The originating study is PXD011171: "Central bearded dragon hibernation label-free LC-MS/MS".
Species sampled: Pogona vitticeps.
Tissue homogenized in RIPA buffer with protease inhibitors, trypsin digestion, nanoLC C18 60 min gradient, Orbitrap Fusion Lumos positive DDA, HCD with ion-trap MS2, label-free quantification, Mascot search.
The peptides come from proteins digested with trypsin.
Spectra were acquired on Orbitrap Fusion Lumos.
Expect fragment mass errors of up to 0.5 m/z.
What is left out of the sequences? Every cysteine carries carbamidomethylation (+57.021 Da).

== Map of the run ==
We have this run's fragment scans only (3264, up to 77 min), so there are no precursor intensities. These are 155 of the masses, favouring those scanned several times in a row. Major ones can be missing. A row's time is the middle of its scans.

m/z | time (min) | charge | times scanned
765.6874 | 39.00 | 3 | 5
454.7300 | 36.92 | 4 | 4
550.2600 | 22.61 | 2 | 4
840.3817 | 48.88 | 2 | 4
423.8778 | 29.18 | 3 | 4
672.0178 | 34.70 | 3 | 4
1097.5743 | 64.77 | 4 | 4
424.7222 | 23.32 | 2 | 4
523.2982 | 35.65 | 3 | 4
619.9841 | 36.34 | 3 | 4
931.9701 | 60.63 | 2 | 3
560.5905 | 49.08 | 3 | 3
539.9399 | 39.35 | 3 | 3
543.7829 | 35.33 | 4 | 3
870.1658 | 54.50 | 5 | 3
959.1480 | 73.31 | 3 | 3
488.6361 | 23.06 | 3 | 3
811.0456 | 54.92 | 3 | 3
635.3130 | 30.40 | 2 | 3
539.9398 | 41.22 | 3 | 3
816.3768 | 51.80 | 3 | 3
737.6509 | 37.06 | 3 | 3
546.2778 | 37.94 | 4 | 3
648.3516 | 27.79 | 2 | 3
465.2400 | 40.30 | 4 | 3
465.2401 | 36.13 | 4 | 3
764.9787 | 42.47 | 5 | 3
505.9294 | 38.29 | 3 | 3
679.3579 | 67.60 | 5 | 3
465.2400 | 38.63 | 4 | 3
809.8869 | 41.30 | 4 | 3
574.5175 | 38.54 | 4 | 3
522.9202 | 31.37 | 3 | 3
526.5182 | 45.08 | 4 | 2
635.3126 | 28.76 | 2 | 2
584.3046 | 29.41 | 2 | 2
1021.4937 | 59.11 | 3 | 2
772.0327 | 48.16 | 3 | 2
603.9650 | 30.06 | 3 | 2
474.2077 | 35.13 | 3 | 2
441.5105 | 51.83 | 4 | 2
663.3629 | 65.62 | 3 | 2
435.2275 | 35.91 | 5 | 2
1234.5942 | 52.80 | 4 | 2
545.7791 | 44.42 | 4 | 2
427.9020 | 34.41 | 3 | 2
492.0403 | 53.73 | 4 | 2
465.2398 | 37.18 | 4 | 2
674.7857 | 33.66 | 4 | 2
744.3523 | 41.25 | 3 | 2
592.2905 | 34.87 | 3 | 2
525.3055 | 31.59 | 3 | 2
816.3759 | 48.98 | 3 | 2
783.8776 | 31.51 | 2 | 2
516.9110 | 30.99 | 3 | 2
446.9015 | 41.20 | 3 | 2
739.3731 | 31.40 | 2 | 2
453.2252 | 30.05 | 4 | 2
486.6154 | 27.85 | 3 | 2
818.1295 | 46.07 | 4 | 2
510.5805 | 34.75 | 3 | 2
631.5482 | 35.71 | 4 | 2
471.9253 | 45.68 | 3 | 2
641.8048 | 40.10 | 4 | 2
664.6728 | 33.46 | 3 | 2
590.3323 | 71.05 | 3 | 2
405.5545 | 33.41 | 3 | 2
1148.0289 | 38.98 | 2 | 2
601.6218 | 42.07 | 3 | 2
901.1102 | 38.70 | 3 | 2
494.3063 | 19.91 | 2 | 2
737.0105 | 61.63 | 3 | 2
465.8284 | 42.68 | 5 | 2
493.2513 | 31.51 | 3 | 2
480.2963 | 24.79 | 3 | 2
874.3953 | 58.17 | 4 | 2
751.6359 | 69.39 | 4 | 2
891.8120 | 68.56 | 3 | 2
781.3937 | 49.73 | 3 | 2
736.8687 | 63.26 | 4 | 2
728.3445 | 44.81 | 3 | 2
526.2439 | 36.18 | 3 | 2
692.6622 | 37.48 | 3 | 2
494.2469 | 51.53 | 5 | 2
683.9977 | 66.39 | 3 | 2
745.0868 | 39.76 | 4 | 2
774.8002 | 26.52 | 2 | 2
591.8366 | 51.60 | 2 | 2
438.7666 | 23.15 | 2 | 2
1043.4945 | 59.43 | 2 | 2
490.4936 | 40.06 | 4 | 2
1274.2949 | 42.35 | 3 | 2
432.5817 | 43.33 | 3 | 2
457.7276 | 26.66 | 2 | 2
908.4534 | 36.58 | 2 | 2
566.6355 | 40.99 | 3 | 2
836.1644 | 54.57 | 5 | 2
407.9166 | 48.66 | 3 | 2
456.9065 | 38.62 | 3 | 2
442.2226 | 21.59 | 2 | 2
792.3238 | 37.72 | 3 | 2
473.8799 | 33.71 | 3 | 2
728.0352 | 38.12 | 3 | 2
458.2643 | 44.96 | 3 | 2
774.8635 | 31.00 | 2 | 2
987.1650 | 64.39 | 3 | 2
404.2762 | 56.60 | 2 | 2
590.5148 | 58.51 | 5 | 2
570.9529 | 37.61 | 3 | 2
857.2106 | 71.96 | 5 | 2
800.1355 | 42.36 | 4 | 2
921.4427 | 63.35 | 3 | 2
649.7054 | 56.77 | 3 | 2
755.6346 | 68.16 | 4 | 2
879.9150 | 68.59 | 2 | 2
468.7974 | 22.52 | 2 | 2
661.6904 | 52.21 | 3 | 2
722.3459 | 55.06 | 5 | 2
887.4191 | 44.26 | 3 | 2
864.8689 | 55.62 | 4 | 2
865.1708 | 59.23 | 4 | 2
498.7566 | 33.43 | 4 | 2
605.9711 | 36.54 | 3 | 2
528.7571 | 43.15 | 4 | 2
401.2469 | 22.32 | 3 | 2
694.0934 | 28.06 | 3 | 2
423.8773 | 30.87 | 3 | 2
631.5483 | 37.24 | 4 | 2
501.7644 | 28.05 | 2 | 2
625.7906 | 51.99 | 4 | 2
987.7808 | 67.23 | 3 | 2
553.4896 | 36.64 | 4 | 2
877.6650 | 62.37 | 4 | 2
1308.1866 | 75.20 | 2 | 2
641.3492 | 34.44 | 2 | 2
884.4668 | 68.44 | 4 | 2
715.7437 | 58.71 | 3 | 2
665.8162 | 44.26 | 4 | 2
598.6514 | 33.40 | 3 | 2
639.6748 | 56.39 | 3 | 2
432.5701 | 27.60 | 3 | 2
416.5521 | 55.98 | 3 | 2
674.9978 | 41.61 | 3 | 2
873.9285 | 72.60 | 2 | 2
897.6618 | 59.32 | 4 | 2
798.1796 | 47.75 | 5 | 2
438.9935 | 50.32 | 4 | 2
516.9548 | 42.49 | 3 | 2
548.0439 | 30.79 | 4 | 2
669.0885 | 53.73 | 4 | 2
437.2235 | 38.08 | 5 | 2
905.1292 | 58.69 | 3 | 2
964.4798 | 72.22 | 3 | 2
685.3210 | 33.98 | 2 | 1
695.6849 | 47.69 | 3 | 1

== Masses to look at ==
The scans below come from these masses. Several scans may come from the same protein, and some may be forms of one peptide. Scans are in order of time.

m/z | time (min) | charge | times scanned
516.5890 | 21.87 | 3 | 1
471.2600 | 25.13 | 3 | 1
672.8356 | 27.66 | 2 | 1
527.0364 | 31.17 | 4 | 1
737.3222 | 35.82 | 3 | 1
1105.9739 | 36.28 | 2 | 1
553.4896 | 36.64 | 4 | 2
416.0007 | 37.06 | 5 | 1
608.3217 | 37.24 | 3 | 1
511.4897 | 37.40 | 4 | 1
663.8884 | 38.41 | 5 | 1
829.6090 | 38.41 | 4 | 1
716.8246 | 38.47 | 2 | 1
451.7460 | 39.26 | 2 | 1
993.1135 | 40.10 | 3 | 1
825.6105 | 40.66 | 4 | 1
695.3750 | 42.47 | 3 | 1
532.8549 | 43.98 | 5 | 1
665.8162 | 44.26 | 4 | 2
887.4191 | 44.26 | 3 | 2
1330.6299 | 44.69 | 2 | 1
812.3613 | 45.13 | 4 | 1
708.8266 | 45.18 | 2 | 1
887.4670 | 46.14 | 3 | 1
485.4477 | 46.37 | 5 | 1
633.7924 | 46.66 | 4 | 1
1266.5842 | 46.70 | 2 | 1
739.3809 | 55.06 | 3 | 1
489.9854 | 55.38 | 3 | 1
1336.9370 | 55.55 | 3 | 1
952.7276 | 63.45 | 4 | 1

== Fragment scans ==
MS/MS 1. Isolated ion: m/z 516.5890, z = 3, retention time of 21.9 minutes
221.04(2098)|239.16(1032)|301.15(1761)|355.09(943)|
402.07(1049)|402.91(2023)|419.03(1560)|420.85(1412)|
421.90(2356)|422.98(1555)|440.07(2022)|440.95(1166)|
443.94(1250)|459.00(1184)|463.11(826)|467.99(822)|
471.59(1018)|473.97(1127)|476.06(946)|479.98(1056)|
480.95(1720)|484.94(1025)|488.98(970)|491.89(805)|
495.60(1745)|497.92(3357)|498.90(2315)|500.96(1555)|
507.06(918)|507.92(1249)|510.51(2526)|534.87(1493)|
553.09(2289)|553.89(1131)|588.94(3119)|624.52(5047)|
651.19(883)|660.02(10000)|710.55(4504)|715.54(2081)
Assignments: none
Best candidate: not identified

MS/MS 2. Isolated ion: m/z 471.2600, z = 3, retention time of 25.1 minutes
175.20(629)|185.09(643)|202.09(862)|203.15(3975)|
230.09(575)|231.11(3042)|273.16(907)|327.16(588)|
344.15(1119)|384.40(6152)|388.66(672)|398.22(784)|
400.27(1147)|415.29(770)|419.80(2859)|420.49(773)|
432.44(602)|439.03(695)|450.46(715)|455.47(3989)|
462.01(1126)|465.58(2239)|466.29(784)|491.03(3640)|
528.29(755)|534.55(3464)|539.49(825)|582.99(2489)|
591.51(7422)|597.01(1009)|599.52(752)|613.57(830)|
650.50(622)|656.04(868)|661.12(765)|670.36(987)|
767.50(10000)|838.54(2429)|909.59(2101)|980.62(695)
Assignments:
  175.20 y1
  203.15 a2
  231.11 b2
  327.16 b3-H2O
  384.40 y7²⁺
  398.22 b9-H2O²⁺
  400.27 y3
  419.80 y8²⁺
  455.47 y9²⁺
  465.58 precursor-H2O³⁺
  491.03 y10²⁺
  528.29 y4
  534.55 y11²⁺
  591.51 y12²⁺
  599.52 y5
  656.04 y13²⁺
  670.36 y6
  767.50 y7
  838.54 y8
  909.59 y9
  980.62 y10
Best candidate: TENSAAAPAAKPKR
Match probability: 0.99
Next best: none in contention
Protein: Histone H1.0 (H1-0, A0A6J0T411)

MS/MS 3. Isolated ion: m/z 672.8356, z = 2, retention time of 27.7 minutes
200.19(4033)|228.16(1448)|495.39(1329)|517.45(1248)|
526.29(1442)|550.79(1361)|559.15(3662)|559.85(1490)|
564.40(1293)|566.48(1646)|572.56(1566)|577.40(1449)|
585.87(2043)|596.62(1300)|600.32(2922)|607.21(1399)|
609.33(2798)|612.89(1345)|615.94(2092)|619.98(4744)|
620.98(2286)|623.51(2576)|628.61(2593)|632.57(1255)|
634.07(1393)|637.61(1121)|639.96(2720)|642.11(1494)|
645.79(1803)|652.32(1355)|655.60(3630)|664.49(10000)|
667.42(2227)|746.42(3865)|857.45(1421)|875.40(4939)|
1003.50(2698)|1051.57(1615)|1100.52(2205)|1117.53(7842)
Assignments:
  200.19 a2
  228.16 b2
  495.39 y4
  526.29 b9²⁺
  559.15 y9²⁺
  609.33 y5
  615.94 y10²⁺
  746.42 y6
  857.45 y7-H2O
  875.40 y7
  1003.50 y8
  1051.57 b9
  1100.52 y9-NH3
  1117.53 y9
Best candidate: NINKEHNSNFK
Match probability: 0.99
Next best: none in contention
Protein: Beta-sarcoglycan (SGCB, A0A6J0TPS2)

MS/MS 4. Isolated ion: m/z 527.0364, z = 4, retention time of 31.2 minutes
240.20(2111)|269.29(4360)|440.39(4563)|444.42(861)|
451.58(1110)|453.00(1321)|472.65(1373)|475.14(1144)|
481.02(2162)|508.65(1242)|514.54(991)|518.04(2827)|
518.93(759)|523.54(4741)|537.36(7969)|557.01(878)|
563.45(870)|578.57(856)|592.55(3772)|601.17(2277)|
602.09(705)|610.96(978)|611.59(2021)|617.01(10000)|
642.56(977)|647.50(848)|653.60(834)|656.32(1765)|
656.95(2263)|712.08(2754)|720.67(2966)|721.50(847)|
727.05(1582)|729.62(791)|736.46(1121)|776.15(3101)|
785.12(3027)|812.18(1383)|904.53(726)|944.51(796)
Assignments:
  240.20 b2-H2O
  269.29 y5²⁺
  440.39 y4
  453.00 y9²⁺
  537.36 y5
  592.55 b10-H2O²⁺
  601.17 b10²⁺
  617.01 y17³⁺
  647.50 y6-H2O
  712.08 b13-H2O²⁺
  736.46 y7
  776.15 b14-H2O²⁺
  785.12 b14²⁺
  812.18 y15²⁺
  904.53 y9
Best candidate: EKPQVQEKPHPAAQPPAPR
Match probability: 0.99
Next best: none in contention
Protein: Zyxin (ZYX, A0A6J0VI19)

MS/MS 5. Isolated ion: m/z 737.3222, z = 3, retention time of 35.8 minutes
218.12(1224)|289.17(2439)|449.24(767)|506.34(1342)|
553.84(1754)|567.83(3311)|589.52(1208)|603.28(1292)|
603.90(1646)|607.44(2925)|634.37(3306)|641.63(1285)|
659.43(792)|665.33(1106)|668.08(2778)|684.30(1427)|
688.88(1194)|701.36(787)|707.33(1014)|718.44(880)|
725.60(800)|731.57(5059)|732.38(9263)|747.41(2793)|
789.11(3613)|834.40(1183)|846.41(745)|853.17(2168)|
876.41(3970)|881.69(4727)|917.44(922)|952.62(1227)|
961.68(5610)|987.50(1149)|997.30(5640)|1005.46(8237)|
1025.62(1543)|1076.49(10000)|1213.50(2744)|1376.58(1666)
Assignments:
  218.12 b2
  289.17 b3
  449.24 b4
  506.34 y4
  567.83 b10²⁺
  603.28 b11²⁺
  607.44 y10²⁺
  634.37 y5 or b6
  641.63 y16³⁺
  665.33 y17³⁺
  668.08 b12²⁺
  684.30 y18³⁺
  688.88 y11²⁺
  707.33 a7
  718.44 b7-NH3
  731.57 precursor-H2O³⁺
  732.38 b13²⁺
  747.41 y6
  789.11 y13²⁺ or b14²⁺
  834.40 b8
  853.17 y14²⁺ or b15²⁺
  876.41 y7
  881.69 y15²⁺
  952.62 y16-H2O²⁺
  961.68 y16²⁺
  987.50 y8-H2O
  997.30 y17²⁺ or b9
  1005.46 y8
  1025.62 y18²⁺
  1076.49 y9
  1213.50 y10
  1376.58 y11
Best candidate: CGACGKTVYHAEEIQCNGR
Match probability: 0.99
Next best: none in contention
Protein: Cysteine and glycine-rich protein 3 (CSRP3, A0A6J0SQ70)

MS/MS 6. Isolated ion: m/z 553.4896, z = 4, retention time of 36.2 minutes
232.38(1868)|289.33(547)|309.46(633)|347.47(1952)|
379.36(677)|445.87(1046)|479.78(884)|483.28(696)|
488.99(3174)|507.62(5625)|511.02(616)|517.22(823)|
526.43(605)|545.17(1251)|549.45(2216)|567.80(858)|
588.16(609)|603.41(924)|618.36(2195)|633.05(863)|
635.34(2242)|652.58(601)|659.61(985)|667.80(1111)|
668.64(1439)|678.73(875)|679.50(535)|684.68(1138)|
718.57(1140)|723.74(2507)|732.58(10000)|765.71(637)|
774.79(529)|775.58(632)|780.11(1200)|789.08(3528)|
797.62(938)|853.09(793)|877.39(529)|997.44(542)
Relative to scan 5, the neutral mass is about 0.98 Da heavier. The peaks in common include scan 5's b3, b10²⁺, b11²⁺, b13²⁺ and y18³⁺.
Assignments:
  232.38 y2
  289.33 b3
  347.47 y3
  445.87 b12³⁺
  488.99 b13³⁺
  507.62 y4
  549.45 precursor-H2O⁴⁺
  567.80 b10²⁺
  603.41 b11²⁺
  618.36 y5-NH3
  635.34 y5
  684.68 y18³⁺
  718.57 b7-NH3
  723.74 b13-H2O²⁺
  732.58 b13²⁺
  780.11 b14-H2O²⁺
  789.08 b14²⁺
  853.09 b15²⁺
Best candidate: CGACGKTVYHAEEIQCN[Deamidated]GR
Match probability: 0.98
Next best: none in contention
Protein: Cysteine and glycine-rich protein 3 (CSRP3, A0A6J0SQ70)

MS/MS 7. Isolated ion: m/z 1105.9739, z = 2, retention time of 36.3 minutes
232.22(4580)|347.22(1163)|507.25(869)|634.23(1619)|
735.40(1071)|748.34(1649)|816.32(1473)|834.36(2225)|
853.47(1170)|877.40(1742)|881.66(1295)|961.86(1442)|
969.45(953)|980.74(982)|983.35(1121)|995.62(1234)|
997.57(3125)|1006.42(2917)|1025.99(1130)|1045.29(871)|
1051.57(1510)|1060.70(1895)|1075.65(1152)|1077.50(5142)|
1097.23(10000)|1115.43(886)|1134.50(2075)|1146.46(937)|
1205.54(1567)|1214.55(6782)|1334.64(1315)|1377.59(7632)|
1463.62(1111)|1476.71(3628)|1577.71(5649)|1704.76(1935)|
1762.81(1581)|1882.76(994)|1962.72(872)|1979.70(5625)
Same neutral mass as scan 6, in a different charge state and at about the same time. Recurring here: scan 6's y2, y3 and y4.
Assignments:
  232.22 y2
  347.22 y3
  507.25 y4
  634.23 b6
  735.40 b7
  748.34 y6
  816.32 b8-H2O
  834.36 b8
  853.47 y14²⁺
  877.40 y7
  961.86 y16²⁺
  969.45 a9
  997.57 y17²⁺ or b9
  1006.42 y8
  1025.99 y18²⁺
  1077.50 y9
  1097.23 precursor-H2O²⁺
  1134.50 b10
  1205.54 b11
  1214.55 y10
  1334.64 b12
  1377.59 y11
  1463.62 b13
  1476.71 y12
  1577.71 y13
  1704.76 b15
  1762.81 y15
  1962.72 b17-NH3
  1979.70 b17
Best candidate: CGACGKTVYHAEEIQCN[Deamidated]GR
Match probability: 0.99
Next best: none in contention
Protein: Cysteine and glycine-rich protein 3 (CSRP3, A0A6J0SQ70)

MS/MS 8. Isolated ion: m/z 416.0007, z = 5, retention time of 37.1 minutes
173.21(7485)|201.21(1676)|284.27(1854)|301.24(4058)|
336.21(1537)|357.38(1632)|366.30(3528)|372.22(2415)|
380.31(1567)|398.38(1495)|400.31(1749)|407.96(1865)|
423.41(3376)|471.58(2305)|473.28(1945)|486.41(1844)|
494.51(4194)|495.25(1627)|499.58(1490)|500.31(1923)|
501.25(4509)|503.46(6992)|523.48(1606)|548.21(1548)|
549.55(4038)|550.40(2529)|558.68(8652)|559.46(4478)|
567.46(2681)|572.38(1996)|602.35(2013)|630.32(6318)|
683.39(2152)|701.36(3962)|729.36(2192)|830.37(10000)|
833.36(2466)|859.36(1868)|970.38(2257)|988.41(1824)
Assignments:
  173.21 a2
  201.21 b2
  284.27 y2
  336.21 a3 or y8³⁺
  366.30 y6²⁺
  423.41 y7²⁺
  473.28 a4
  500.31 y4-H2O
  501.25 b4
  503.46 y8²⁺
  549.55 b14³⁺
  567.46 y9²⁺
  572.38 b5
  683.39 b6-H2O
  701.36 b6
  830.37 b7
  988.41 y16²⁺ or y8-NH3
Best candidate: TVYHAEEIQCNGRSFHK
Match probability: 0.99
Next best: none in contention
Protein: Cysteine and glycine-rich protein 3 (CSRP3, A0A6J0SQ70)

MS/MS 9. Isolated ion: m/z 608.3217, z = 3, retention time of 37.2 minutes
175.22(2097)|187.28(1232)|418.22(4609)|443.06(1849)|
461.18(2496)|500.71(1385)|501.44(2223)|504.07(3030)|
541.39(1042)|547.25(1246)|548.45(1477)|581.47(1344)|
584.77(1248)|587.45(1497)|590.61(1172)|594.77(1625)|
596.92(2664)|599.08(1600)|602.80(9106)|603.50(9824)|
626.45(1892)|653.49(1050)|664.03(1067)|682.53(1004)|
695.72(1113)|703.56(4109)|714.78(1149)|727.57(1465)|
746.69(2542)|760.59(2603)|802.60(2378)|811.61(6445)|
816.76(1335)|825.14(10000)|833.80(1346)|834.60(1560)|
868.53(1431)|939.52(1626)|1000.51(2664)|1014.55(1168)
Assignments:
  175.22 y1
  418.22 y10³⁺
  443.06 b7²⁺
  461.18 y11³⁺ or y8-H2O²⁺
  504.07 y12³⁺
  547.25 y13³⁺
  548.45 y9²⁺
  602.80 precursor-H2O³⁺
  626.45 y10²⁺
  703.56 y6
  746.69 y12-H2O²⁺
  760.59 b13²⁺
  802.60 y7
  825.14 b14²⁺
  939.52 y8
Best candidate: ALEEERRHVSAQLER
Match probability: 0.99
Next best: none in contention
Protein: Catenin delta-1 isoform X1 (CTNND1, A0A6J0TII9)

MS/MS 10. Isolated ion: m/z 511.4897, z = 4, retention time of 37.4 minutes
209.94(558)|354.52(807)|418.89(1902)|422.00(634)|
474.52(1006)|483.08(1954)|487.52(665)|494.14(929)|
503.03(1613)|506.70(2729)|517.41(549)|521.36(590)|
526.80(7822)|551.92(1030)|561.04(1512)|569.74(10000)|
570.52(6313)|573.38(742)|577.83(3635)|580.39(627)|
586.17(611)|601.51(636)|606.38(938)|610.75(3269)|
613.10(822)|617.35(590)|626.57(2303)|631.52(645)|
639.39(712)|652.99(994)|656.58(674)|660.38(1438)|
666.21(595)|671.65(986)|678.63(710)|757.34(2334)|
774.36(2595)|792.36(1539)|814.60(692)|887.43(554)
Assignments:
  354.52 y6²⁺
  418.89 y7²⁺
  517.41 y9-H2O²⁺
  569.74 y10²⁺
  586.17 y15³⁺
  617.35 y11-H2O²⁺
  626.57 y11²⁺
  757.34 y13²⁺
  774.36 b7-H2O
  792.36 b7
  814.60 y14²⁺
  887.43 b8-H2O
Best candidate: ESAKDFNISSQESSDSRR
Match probability: 0.99
Next best: none in contention
Protein: Cytochrome b-c1 complex subunit Rieske, mitochondrial (UQCRFS1, A0A6J0V2W8)

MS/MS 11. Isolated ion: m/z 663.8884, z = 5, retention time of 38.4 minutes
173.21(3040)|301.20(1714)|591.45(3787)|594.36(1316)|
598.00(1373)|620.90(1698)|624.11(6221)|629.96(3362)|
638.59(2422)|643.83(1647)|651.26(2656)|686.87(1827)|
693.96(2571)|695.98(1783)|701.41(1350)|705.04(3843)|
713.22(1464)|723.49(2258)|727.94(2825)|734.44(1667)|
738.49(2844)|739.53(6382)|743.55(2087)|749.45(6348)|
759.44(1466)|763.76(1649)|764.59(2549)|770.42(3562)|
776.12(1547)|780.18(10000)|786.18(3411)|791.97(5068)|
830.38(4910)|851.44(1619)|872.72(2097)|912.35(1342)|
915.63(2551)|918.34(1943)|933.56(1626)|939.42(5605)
Assignments:
  173.21 a2
  629.96 y9²⁺
  686.87 b17³⁺
  693.96 y10²⁺
  695.98 y16³⁺
  701.41 b6
  713.22 y5
  780.18 b13²⁺
  791.97 y18³⁺
  830.38 b7
  872.72 y20³⁺
  939.42 y22³⁺
Best candidate: TVYHAEEIQCNGRSFHKTCFHCM[Oxidation]ACR
Match probability: 0.99
Next best: none in contention
Protein: Cysteine and glycine-rich protein 3 (CSRP3, A0A6J0SQ70)

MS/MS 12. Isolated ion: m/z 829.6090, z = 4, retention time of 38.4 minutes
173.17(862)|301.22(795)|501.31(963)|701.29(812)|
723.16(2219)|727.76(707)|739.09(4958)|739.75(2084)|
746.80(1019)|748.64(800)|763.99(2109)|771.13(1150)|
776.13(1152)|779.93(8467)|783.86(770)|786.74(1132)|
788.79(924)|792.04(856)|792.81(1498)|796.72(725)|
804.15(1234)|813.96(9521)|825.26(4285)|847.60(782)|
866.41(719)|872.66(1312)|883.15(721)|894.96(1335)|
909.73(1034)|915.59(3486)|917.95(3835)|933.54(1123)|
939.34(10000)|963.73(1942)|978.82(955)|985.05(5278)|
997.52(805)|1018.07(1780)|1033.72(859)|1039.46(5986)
The same neutral mass as scan 11, at another charge and at about the same time. Recurring here: that scan's b6, b13²⁺, y18³⁺, y20³⁺ and y22³⁺.
Assignments:
  173.17 a2
  501.31 b4
  701.29 b6
  771.13 b13-H2O²⁺
  779.93 b13²⁺
  792.04 y18³⁺
  825.26 precursor-H2O⁴⁺
  872.66 y20³⁺
  915.59 y21³⁺
  939.34 y22³⁺
  985.05 y23³⁺
  997.52 y7
  1039.46 y24³⁺
Best candidate: TVYHAEEIQCNGRSFHKTCFHCM[Oxidation]ACR
Match probability: 0.90
Next best: none in contention
Protein: Cysteine and glycine-rich protein 3 (CSRP3, A0A6J0SQ70)

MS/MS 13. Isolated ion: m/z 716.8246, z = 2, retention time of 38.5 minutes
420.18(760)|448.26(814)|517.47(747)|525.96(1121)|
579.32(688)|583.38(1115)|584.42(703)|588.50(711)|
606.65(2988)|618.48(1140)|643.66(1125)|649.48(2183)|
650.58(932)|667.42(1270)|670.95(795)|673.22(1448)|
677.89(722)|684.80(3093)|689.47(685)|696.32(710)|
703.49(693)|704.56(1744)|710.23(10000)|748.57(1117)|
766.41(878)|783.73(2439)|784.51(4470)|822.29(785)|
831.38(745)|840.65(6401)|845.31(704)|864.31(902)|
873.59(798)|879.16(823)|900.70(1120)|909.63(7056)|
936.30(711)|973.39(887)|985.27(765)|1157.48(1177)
Assignments:
  420.18 y5
  517.47 b4
  579.32 y11²⁺
  583.38 y6
  588.50 b5
  643.66 y12²⁺
  703.49 b6
  845.31 y8
  1157.48 y11
Best candidate: FKKLADM[Oxidation]YGGGDD
Match probability: 0.90
Next best: none in contention
Protein: Cadherin-2 (CDH2, A0A6J0UV58)

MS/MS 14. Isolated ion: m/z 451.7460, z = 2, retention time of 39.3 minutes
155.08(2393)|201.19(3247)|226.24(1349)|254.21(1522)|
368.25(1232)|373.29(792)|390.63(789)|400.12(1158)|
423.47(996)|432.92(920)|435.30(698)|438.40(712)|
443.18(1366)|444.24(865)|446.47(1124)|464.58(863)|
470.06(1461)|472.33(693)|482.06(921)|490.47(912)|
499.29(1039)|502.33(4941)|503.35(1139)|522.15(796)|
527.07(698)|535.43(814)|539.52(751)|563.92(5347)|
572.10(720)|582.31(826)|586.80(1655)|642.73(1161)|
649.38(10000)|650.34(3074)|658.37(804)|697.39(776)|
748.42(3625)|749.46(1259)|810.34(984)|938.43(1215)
Assignments:
  155.08 b2
  226.24 a3
  254.21 b3
  373.29 a4
  423.47 y8²⁺
  502.33 y5
  503.35 y5 13C
  649.38 y6
  650.34 y6 13C
  748.42 y7
  749.46 y7 13C
Best candidate: GPVFGQAAR
Match probability: 0.98
Next best: none in contention
Protein: Cytochrome b-c1 complex subunit Rieske, mitochondrial (UQCRFS1, A0A6J0V2W8)

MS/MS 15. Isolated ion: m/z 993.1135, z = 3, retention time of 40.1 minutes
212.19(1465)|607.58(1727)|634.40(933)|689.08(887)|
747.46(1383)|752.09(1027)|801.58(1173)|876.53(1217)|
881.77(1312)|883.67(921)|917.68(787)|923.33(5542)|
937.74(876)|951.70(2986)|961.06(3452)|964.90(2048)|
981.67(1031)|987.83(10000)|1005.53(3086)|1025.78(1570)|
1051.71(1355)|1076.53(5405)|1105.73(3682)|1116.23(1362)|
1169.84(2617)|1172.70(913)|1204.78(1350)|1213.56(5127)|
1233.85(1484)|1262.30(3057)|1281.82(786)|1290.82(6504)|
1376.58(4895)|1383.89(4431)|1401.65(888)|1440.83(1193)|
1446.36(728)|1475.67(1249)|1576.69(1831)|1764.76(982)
Relative to scan 5, the neutral mass is about 767.37 Da heavier. Shared peaks include that scan's y8, y9, y10, y10²⁺, y11, y11²⁺, y15²⁺ and y18²⁺. Shifted by that mass, divided by the ion's charge: that scan's b10²⁺ to 951.70 (b18²⁺ here), b12²⁺ to 1051.71 (b20²⁺ here), b13²⁺ to 1116.23 (b21²⁺ here).
Assignments:
  212.19 b2
  607.58 y10²⁺
  634.40 y5
  689.08 y11²⁺
  747.46 y6
  752.09 b15²⁺
  801.58 b16²⁺
  876.53 y7
  881.77 y15²⁺
  951.70 b18²⁺
  961.06 y26³⁺
  1005.53 y8
  1025.78 y18²⁺
  1051.71 b20²⁺
  1076.53 y9
  1105.73 y19²⁺
  1116.23 b21²⁺
  1169.84 y20²⁺
  1172.70 b22²⁺
  1204.78 y21²⁺
  1213.56 y10
  1233.85 y22²⁺
  1262.30 y23²⁺
  1281.82 y24-H2O²⁺
  1290.82 y24²⁺
  1376.58 y11
  1383.89 y25²⁺
  1401.65 b14
  1440.83 y26²⁺
  1475.67 y12
  1576.69 y13
  1764.76 b17
Best candidate: PNWGGGAKCGACGKTVYHAEEIQCNGR
Match probability: 0.99
Next best: none in contention
Protein: Cysteine and glycine-rich protein 3 (CSRP3, A0A6J0SQ70)

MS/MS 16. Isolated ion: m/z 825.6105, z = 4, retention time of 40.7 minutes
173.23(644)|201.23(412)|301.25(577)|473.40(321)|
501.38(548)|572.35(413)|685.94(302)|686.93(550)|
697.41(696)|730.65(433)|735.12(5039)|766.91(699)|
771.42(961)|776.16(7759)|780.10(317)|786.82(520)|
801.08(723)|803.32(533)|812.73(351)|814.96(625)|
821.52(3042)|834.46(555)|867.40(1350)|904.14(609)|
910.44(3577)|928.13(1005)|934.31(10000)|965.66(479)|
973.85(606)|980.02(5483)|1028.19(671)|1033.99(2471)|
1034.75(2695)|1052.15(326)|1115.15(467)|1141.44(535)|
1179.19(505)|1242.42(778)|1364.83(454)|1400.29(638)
Relative to scan 11, this peptide measures about 15.99 Da lighter. Recurring here: that scan's b13²⁺. Moved by the same mass, divided by the ion's charge: scan 11's y5 to 697.41, y10²⁺ to 685.94, y20³⁺ to 867.40.
Assignments:
  173.23 a2
  201.23 b2
  473.40 a4
  501.38 b4
  572.35 b5
  685.94 y10²⁺
  697.41 y5
  780.10 b13²⁺
  821.52 precursor-H2O⁴⁺
  834.46 y6
  867.40 y20³⁺
  910.44 y21³⁺
  928.13 y22-H2O³⁺
  1033.99 y24³⁺
  1034.75 y16²⁺
  1115.15 y17²⁺
  1141.44 y8
  1179.19 y18²⁺
  1242.42 y9
  1364.83 y21²⁺
  1400.29 y22²⁺
Best candidate: TVYHAEEIQCNGRSFHKTCFHCMACR
Match probability: 0.99
Next best: none in contention
Protein: Cysteine and glycine-rich protein 3 (CSRP3, A0A6J0SQ70)

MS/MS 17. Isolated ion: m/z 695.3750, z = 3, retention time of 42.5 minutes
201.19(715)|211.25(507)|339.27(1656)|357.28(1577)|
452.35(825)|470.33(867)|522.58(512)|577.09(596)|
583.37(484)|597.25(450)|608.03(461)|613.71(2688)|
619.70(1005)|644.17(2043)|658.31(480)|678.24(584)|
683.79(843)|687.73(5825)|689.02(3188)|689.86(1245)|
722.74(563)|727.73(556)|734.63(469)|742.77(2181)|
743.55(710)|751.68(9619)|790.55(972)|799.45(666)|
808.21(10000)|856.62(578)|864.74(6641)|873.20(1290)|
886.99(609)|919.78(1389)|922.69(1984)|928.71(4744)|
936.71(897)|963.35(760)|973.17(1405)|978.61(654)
Assignments: none
Best candidate: unknown

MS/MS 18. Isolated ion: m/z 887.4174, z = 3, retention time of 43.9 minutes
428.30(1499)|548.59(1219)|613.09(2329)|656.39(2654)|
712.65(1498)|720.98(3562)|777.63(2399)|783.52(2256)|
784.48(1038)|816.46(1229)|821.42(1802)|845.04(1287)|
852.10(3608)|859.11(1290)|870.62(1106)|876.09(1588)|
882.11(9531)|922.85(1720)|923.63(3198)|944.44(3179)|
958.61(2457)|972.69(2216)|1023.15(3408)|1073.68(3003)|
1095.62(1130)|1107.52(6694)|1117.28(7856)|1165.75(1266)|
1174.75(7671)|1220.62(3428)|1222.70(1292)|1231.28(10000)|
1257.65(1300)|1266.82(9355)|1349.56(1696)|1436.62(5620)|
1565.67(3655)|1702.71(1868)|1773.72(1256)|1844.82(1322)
Assignments:
  428.30 b4
  548.59 b11²⁺
  613.09 b12²⁺
  656.39 y5 or b13²⁺
  720.98 b14²⁺
  777.63 b15²⁺
  783.52 y12²⁺
  816.46 b8
  821.42 y21³⁺
  845.04 y22³⁺
  852.10 y13²⁺
  859.11 b16²⁺
  922.85 y15²⁺
  944.44 y7
  958.61 b10
  972.69 y16²⁺
  1023.15 y17²⁺
  1073.68 y18²⁺
  1095.62 b11
  1107.52 y8
  1117.28 y19²⁺
  1165.75 y20-H2O²⁺
  1174.75 y20²⁺
  1220.62 y9
  1231.28 y21²⁺
  1257.65 y22-H2O²⁺
  1266.82 y22²⁺
  1349.56 y10
  1436.62 y11
  1565.67 y12
  1702.71 y13
  1773.72 y14
  1844.82 y15
Best candidate: KALDSTTVAAHESEIYCKTCYGR
Match probability: 0.99
Next best: none in contention
Protein: Cysteine and glycine-rich protein 3 (CSRP3, A0A6J0SQ70)

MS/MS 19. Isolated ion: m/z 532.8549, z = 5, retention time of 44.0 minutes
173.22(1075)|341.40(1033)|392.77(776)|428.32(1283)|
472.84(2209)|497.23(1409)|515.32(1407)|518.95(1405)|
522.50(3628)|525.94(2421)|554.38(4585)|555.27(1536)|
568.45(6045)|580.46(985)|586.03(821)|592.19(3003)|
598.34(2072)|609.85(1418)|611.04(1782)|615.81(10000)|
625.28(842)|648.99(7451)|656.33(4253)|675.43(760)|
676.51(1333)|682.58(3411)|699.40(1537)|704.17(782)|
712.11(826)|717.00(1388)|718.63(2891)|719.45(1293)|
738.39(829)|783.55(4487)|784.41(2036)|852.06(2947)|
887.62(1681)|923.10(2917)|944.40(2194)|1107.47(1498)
The same neutral mass as scan 18, in a different charge state and at about the same time. Shared peaks include scan 18's b4, y7, y8, y12²⁺, y13²⁺ and y15²⁺.
Assignments:
  392.77 y6²⁺
  428.32 b4
  472.84 y7²⁺
  497.23 b5-H2O
  515.32 b5
  518.95 b15³⁺
  522.50 y12³⁺
  554.38 y8²⁺
  555.27 y4
  568.45 y13³⁺
  592.19 y14³⁺
  598.34 b6-H2O
  611.04 y9²⁺
  615.81 y15³⁺
  648.99 y16³⁺
  656.33 y5
  675.43 y10²⁺
  682.58 y17³⁺
  699.40 b7-H2O
  712.11 b14-H2O²⁺
  783.55 y12²⁺
  784.41 y6
  852.06 y13²⁺
  887.62 y14²⁺ or b9
  923.10 y15²⁺
  944.40 y7
  1107.47 y8
Best candidate: KALDSTTVAAHESEIYCKTCYGR
Match probability: 0.99
Next best: none in contention
Protein: Cysteine and glycine-rich protein 3 (CSRP3, A0A6J0SQ70)

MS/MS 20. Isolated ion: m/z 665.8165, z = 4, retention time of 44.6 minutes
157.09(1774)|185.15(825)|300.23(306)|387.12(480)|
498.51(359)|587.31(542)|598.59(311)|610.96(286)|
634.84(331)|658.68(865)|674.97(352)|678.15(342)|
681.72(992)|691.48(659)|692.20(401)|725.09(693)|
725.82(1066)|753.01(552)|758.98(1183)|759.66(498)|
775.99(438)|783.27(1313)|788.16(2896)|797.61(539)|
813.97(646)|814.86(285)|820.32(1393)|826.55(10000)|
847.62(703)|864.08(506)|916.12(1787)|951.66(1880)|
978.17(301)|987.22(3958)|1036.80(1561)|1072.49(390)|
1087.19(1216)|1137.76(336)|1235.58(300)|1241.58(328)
Assignments:
  157.09 a2
  185.15 b2
  300.23 b3
  387.12 b4
  634.84 y15³⁺
  658.68 y16³⁺
  674.97 y10²⁺
  691.48 y17³⁺
  725.09 y18³⁺
  758.98 y19³⁺
  783.27 y12²⁺
  788.16 y20³⁺
  847.62 y13²⁺
  916.12 y14²⁺
  951.66 y15²⁺
  987.22 y16²⁺
  1036.80 y17²⁺
  1072.49 y8
  1087.19 y18²⁺
  1137.76 y19²⁺
  1235.58 y9
Best candidate: ALDSTTVAAHESEIYCKTCYGRK
Match probability: 0.99
Next best: none in contention
Protein: Cysteine and glycine-rich protein 3 (CSRP3, A0A6J0SQ70)

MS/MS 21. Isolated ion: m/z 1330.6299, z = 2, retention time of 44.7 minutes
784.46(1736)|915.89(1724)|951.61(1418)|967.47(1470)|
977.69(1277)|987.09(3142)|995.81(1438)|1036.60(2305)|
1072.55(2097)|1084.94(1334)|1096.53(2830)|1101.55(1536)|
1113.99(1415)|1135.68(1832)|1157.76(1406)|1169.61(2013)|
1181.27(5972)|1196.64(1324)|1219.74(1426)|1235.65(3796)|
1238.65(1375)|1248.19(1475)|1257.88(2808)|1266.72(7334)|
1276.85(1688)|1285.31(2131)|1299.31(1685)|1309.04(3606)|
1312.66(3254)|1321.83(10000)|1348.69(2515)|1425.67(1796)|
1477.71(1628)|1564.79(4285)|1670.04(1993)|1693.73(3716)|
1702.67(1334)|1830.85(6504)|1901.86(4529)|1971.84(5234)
Same neutral mass as scan 20, in a different charge state and at about the same time. Recurring here: scan 20's y8, y9, y14²⁺, y15²⁺, y16²⁺ and y17²⁺.
Assignments:
  784.46 y6
  915.89 y14²⁺
  951.61 y15²⁺
  967.47 b10
  987.09 y16²⁺
  1036.60 y17²⁺
  1072.55 y8
  1096.53 b11
  1181.27 y20²⁺
  1235.65 y9
  1238.65 y21²⁺
  1257.88 b22²⁺
  1312.66 b13
  1321.83 precursor-H2O²⁺
  1348.69 y10
  1425.67 b14
  1477.71 y11
  1564.79 y12
  1693.73 y13
  1830.85 y14
  1901.86 y15
Best candidate: ALDSTTVAAHESEIYCKTCYGRK
Match probability: 0.99
Next best: none in contention
Protein: Cysteine and glycine-rich protein 3 (CSRP3, A0A6J0SQ70)

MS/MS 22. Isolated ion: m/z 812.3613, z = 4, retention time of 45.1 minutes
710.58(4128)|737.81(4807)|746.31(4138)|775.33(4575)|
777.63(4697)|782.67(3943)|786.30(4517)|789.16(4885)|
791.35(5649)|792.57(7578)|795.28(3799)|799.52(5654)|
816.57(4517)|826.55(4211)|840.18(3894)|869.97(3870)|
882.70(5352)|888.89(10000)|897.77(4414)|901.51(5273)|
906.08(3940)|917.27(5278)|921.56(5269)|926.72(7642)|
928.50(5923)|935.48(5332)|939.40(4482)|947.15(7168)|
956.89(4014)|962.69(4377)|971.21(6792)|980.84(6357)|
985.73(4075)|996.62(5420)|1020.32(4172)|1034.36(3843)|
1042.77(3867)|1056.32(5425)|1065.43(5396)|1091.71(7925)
Assignments:
  799.52 y6
  826.55 b13²⁺
  869.97 b14²⁺
  928.50 y7
  971.21 b16²⁺
  1056.32 b18²⁺
  1065.43 y8
  1091.71 b19²⁺
Best candidate: TCFHCMACRKALDSTTVAAHESEIYCK
Match probability: 0.99
Next best: none in contention
Protein: Cysteine and glycine-rich protein 3 (CSRP3, A0A6J0SQ70)

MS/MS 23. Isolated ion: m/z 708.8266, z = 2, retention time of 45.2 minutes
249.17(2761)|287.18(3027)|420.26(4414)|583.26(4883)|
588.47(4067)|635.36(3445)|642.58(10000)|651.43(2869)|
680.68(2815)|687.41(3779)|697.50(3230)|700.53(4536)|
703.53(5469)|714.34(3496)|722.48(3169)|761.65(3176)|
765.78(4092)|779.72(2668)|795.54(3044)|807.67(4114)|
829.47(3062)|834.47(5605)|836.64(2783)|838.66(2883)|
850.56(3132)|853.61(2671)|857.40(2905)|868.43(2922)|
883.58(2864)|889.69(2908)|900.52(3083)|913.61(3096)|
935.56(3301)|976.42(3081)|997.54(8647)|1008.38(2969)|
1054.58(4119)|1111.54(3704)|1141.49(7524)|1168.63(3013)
Relative to scan 13, this peptide measures about 16.00 Da lighter. Shared peaks include that scan's b5, b6, y5 and y6. Shifted by that mass, divided by the ion's charge: scan 13's y8 to 829.47, y11 to 1141.49, y12²⁺ to 635.36.
Assignments:
  249.17 y2
  420.26 y5
  583.26 y6
  588.47 b5
  635.36 y12²⁺
  642.58 b12²⁺
  703.53 b6
  714.34 y7
  829.47 y8
  834.47 b7
  900.52 y9
  997.54 b8
  1054.58 b9
  1111.54 b10
  1141.49 y11
  1168.63 b11
Best candidate: FKKLADMYGGGDD
Match probability: 0.99
Next best: none in contention
Protein: Cadherin-2 (CDH2, A0A6J0UV58)

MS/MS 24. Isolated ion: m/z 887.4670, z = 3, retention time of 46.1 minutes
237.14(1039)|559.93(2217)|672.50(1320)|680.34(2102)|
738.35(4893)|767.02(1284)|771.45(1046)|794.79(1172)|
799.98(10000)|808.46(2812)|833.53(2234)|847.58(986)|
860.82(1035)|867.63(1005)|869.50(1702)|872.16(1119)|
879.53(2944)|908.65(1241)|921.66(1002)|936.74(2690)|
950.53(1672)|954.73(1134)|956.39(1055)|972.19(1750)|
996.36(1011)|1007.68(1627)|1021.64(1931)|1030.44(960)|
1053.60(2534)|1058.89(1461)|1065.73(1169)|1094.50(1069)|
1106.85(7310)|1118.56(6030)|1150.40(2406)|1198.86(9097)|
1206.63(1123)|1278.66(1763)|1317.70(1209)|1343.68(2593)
Assignments:
  237.14 a2
  559.93 y12²⁺
  672.50 y14²⁺
  680.34 y6
  738.35 y23³⁺
  771.45 b8-H2O
  808.46 y8
  833.53 y26³⁺
  879.53 y9
  936.74 y19²⁺
  950.53 y10
  972.19 y20²⁺
  1007.68 y21²⁺
  1021.64 y11
  1053.60 b11-H2O
  1106.85 y23²⁺
  1118.56 y12
  1150.40 y24²⁺
  1198.86 y25²⁺
  1317.70 b13
  1343.68 y14
Best candidate: YTPSPTAAGPKFVPKPAAAGAPSSFSR
Match probability: 0.99
Next best: none in contention
Protein: Zyxin (ZYX, A0A6J0VI19)

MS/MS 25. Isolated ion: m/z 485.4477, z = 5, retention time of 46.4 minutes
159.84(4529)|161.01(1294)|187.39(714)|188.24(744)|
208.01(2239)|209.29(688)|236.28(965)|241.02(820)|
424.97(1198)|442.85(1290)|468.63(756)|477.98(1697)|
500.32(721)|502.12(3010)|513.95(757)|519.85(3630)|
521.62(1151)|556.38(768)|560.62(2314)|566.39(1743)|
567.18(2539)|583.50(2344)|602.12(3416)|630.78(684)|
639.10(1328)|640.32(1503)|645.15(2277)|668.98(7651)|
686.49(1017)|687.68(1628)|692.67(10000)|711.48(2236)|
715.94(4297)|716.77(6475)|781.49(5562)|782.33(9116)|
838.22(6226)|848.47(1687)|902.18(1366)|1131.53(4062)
Assignments:
  187.39 b2
  424.97 y6²⁺
  477.98 y12³⁺
  521.62 y13³⁺
  566.39 y8²⁺ or y4-NH3
  602.12 y15³⁺
  630.78 y9²⁺
  645.15 y16³⁺
  687.68 y11²⁺
  711.48 y5
  715.94 y12²⁺
  781.49 y13²⁺
  838.22 y14²⁺
  848.47 y6
  902.18 y15²⁺
  1131.53 y8
Best candidate: SVYAAEKIMGGGKPWHKTCFR
Match probability: 0.99
Next best: none in contention
Protein: Cysteine and glycine-rich protein 3 (CSRP3, A0A6J0SQ70)

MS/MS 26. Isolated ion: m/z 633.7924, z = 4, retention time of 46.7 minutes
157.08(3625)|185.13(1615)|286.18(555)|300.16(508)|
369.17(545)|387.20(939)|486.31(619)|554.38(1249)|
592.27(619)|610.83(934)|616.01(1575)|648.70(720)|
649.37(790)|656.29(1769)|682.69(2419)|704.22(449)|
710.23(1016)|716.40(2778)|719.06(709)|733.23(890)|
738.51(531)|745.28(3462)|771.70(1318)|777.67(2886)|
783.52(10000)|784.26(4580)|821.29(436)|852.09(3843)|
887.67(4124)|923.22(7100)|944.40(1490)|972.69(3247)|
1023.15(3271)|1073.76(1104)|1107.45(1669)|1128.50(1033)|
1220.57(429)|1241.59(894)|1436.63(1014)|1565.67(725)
Relative to scan 18, the neutral mass is about 128.09 Da lighter. Shared peaks include scan 18's y12, y12²⁺, y13²⁺, y15²⁺, y16²⁺, y17²⁺, y18²⁺ and y21³⁺. Shifted by that mass: scan 18's b4 to 300.16 (b3 here).
Assignments:
  157.08 y1-H2O or a2
  185.13 b2
  300.16 b3
  369.17 b4-H2O
  387.20 b4
  554.38 y8²⁺
  610.83 y9²⁺
  616.01 y15³⁺
  648.70 y16³⁺
  656.29 y5
  682.69 y17³⁺
  704.22 b14-H2O²⁺
  716.40 y18³⁺
  719.06 y11²⁺
  745.28 y19³⁺
  777.67 y20-H2O³⁺ or y20-NH3³⁺
  783.52 y12²⁺
  784.26 y6
  821.29 y21³⁺
  852.09 y13²⁺
  887.67 y14²⁺
  923.22 y15²⁺
  944.40 y7
  972.69 y16²⁺
  1023.15 y17²⁺
  1073.76 y18²⁺
  1107.45 y8
  1220.57 y9
  1436.63 y11
  1565.67 y12
Best candidate: ALDSTTVAAHESEIYCKTCYGR
Match probability: 0.99
Next best: none in contention
Protein: Cysteine and glycine-rich protein 3 (CSRP3, A0A6J0SQ70)

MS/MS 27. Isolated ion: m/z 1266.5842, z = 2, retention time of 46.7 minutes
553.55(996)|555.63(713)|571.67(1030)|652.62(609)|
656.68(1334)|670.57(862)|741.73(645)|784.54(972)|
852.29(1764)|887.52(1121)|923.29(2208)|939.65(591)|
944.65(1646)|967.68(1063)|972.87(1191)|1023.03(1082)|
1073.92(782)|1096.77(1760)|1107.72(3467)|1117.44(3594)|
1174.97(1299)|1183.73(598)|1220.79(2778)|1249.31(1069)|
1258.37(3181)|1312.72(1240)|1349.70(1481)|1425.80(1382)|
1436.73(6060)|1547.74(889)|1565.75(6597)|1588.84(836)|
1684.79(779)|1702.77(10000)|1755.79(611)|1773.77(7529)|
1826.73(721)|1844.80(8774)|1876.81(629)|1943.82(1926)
The same neutral mass as scan 26, at another charge and at about the same time. The peaks in common include that scan's y11, y12, y13²⁺, y14²⁺, y15²⁺, y16²⁺, y17²⁺ and y18²⁺.
Assignments:
  555.63 y4
  656.68 y5 or b13²⁺
  670.57 b7-H2O
  741.73 b8-H2O
  784.54 y6
  852.29 y13²⁺
  887.52 y14²⁺
  923.29 y15²⁺
  939.65 a10
  944.65 y7
  967.68 b10
  972.87 y16²⁺
  1023.03 y17²⁺
  1073.92 y18²⁺
  1096.77 b11
  1107.72 y8
  1117.44 y19²⁺
  1174.97 y20²⁺
  1183.73 b12
  1220.79 y9
  1312.72 b13
  1349.70 y10
  1425.80 b14
  1436.73 y11
  1547.74 y12-H2O
  1565.75 y12
  1588.84 b15
  1684.79 y13-H2O
  1702.77 y13
  1755.79 y14-H2O
  1773.77 y14
  1826.73 y15-H2O
  1844.80 y15
  1876.81 b17
  1943.82 y16
Best candidate: ALDSTTVAAHESEIYCKTCYGR
Match probability: 0.99
Next best: none in contention
Protein: Cysteine and glycine-rich protein 3 (CSRP3, A0A6J0SQ70)

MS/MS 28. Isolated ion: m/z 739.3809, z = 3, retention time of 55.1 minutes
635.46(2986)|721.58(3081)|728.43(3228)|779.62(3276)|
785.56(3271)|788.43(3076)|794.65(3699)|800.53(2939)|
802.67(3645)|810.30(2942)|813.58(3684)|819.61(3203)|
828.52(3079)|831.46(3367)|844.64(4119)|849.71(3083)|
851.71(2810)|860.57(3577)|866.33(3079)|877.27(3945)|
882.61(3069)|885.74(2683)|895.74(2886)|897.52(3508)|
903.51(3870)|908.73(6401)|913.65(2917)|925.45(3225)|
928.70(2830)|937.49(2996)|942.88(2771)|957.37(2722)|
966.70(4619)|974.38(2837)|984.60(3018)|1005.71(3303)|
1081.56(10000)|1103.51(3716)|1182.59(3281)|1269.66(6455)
Assignments:
  635.46 y11²⁺
  897.52 y7
  984.60 y8
  1081.56 y9
  1182.59 y10
  1269.66 y11
Best candidate: MTSTVSINISTPSFYSPQKK
Match probability: 0.85
Next best: none in contention
Protein: Zyxin (ZYX, A0A6J0VI19)

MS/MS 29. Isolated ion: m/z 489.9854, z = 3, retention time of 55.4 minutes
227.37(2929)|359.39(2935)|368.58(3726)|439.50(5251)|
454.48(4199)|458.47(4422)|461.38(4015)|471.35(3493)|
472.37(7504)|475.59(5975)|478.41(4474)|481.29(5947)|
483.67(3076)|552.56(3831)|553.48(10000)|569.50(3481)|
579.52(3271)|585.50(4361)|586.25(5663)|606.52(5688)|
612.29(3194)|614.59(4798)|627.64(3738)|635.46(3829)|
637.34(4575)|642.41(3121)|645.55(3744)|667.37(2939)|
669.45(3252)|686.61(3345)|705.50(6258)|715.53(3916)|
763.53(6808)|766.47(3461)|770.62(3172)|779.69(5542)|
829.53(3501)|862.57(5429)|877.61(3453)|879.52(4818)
Assignments:
  454.48 b4
  458.47 y8²⁺
  478.41 y4
  553.48 b5
  569.50 b10²⁺
  606.52 y5
  635.46 y11²⁺
  705.50 y6
  763.53 b7
  862.57 b8
Best candidate: TPRVVPLVKFLAK
Match probability: 0.99
Next best: none in contention
Protein: MICOS complex subunit MIC13 (MICOS13, A0A6J0TQR5)

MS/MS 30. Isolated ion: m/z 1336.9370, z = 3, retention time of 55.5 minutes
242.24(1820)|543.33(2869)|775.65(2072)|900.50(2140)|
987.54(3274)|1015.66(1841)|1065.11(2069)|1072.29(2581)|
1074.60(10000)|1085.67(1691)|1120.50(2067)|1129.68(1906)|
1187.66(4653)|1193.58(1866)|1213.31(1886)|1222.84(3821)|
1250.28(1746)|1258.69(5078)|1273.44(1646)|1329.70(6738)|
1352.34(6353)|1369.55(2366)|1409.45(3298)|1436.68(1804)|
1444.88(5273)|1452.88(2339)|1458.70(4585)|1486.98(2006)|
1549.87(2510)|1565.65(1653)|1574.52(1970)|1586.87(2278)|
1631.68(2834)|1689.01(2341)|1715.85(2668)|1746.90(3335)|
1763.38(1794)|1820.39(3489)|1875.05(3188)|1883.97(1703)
Assignments:
  242.24 b2
  543.33 y5
  900.50 y9
  987.54 y10
  1015.66 y19²⁺
  1072.29 y20²⁺
  1074.60 y11
  1120.50 b9
  1129.68 y21²⁺
  1187.66 y12
  1222.84 y23²⁺
  1258.69 y13
  1329.70 y14
  1352.34 y26²⁺
  1409.45 y27²⁺
  1444.88 y28²⁺
  1458.70 y15
  1565.65 b14
  1574.52 y30²⁺
  1586.87 y16
  1631.68 y31²⁺
  1689.01 y32²⁺
  1715.85 y17
  1746.90 y33²⁺
  1820.39 y34²⁺
Best candidate: IQQFDDDEEADGSDGEDIWQEKEAAISSGTAQPTAVR
Match probability: 0.99
Next best: none in contention
Protein: Serine/threonine-protein phosphatase 6 regulatory subunit 1 isoform X1 (PPP6R1, A0A6J0TJ90)

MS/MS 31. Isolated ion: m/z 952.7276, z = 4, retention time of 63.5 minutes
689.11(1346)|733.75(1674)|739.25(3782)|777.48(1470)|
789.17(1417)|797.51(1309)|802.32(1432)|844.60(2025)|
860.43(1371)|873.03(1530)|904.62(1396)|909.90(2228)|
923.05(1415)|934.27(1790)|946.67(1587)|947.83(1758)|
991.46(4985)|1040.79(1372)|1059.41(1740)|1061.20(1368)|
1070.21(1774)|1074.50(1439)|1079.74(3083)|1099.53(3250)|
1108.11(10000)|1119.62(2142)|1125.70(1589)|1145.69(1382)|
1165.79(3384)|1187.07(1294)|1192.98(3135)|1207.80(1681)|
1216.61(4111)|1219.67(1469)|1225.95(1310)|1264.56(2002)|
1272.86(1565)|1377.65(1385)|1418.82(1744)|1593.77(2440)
Assignments:
  739.25 y20³⁺
  777.48 y21³⁺
  797.51 b15²⁺
  844.60 y15²⁺
  946.67 b18²⁺
  991.46 y8
  1059.41 y19²⁺
  1061.20 b20²⁺
  1108.11 y20²⁺
  1119.62 y9
  1165.79 y21²⁺
  1192.98 y33³⁺
  1264.56 b12
  1272.86 y23²⁺
  1377.65 b13
  1418.82 y12
  1593.77 b15
Best candidate: MTSGDPTGRFTILTDPNSNDGLVTVVKPIDFETNR
Match probability: 0.90
Next best: none in contention
Protein: Cadherin-2 (CDH2, A0A6J0UV58)

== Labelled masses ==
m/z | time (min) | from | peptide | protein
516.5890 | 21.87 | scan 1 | not assigned | -
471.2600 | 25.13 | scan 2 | TENSAAAPAAKPKR | H1-0
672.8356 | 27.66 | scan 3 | NINKEHNSNFK | SGCB
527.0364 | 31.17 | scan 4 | EKPQVQEKPHPAAQPPAPR | ZYX
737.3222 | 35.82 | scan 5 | CGACGKTVYHAEEIQCNGR | CSRP3
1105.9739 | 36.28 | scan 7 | CGACGKTVYHAEEIQCN[Deamidated]GR | CSRP3
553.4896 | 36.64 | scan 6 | CGACGKTVYHAEEIQCN[Deamidated]GR | CSRP3
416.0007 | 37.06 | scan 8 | TVYHAEEIQCNGRSFHK | CSRP3
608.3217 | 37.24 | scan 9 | ALEEERRHVSAQLER | CTNND1
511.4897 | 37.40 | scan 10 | ESAKDFNISSQESSDSRR | UQCRFS1
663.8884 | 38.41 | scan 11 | TVYHAEEIQCNGRSFHKTCFHCM[Oxidation]ACR | CSRP3
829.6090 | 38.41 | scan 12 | TVYHAEEIQCNGRSFHKTCFHCM[Oxidation]ACR | CSRP3
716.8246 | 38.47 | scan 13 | FKKLADM[Oxidation]YGGGDD | CDH2
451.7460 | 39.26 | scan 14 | GPVFGQAAR | UQCRFS1
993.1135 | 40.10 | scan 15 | PNWGGGAKCGACGKTVYHAEEIQCNGR | CSRP3
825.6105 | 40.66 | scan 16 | TVYHAEEIQCNGRSFHKTCFHCMACR | CSRP3
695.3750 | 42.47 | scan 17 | not assigned | -
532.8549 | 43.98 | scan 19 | KALDSTTVAAHESEIYCKTCYGR | CSRP3
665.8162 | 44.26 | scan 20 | ALDSTTVAAHESEIYCKTCYGRK | CSRP3
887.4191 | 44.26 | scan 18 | KALDSTTVAAHESEIYCKTCYGR | CSRP3
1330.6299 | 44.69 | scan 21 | ALDSTTVAAHESEIYCKTCYGRK | CSRP3
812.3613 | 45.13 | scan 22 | TCFHCMACRKALDSTTVAAHESEIYCK | CSRP3
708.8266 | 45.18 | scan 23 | FKKLADMYGGGDD | CDH2
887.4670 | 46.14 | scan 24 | YTPSPTAAGPKFVPKPAAAGAPSSFSR | ZYX
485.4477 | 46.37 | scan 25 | SVYAAEKIMGGGKPWHKTCFR | CSRP3
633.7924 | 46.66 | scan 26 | ALDSTTVAAHESEIYCKTCYGR | CSRP3
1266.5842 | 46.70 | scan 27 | ALDSTTVAAHESEIYCKTCYGR | CSRP3
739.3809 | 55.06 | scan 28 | MTSTVSINISTPSFYSPQKK | ZYX
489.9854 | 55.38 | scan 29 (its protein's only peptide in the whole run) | TPRVVPLVKFLAK | MICOS13 (rests on one peptide)
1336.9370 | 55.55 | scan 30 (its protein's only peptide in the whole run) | IQQFDDDEEADGSDGEDIWQEKEAAISSGTAQPTAVR | PPP6R1 (rests on one peptide)
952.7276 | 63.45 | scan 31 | MTSGDPTGRFTILTDPNSNDGLVTVVKPIDFETNR | CDH2

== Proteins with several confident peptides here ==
- Scans 4, 24 and 28: 3 peptides of Zyxin (ZYX, A0A6J0VI19). These scans cover residues 11-30, 275-301 and 331-349 of its 594 residues.
- Scans 5, 6, 7, 8, 11, 12, 15, 16, 18, 19, 20, 21, 22, 25, 26 and 27: 9 peptides of Cysteine and glycine-rich protein 3 (CSRP3, A0A6J0SQ70). These scans cover residues 2-65 and 127-147 of its 194 residues.
- Scans 10 and 14: 2 peptides of Cytochrome b-c1 complex subunit Rieske, mitochondrial (UQCRFS1, A0A6J0V2W8). These scans cover residues 45-53 and 86-103 of its 266 residues.
- Scans 13, 23 and 31: 2 peptides of Cadherin-2 (CDH2, A0A6J0UV58). These scans cover residues 425-459 and 898-910 of its 910 residues.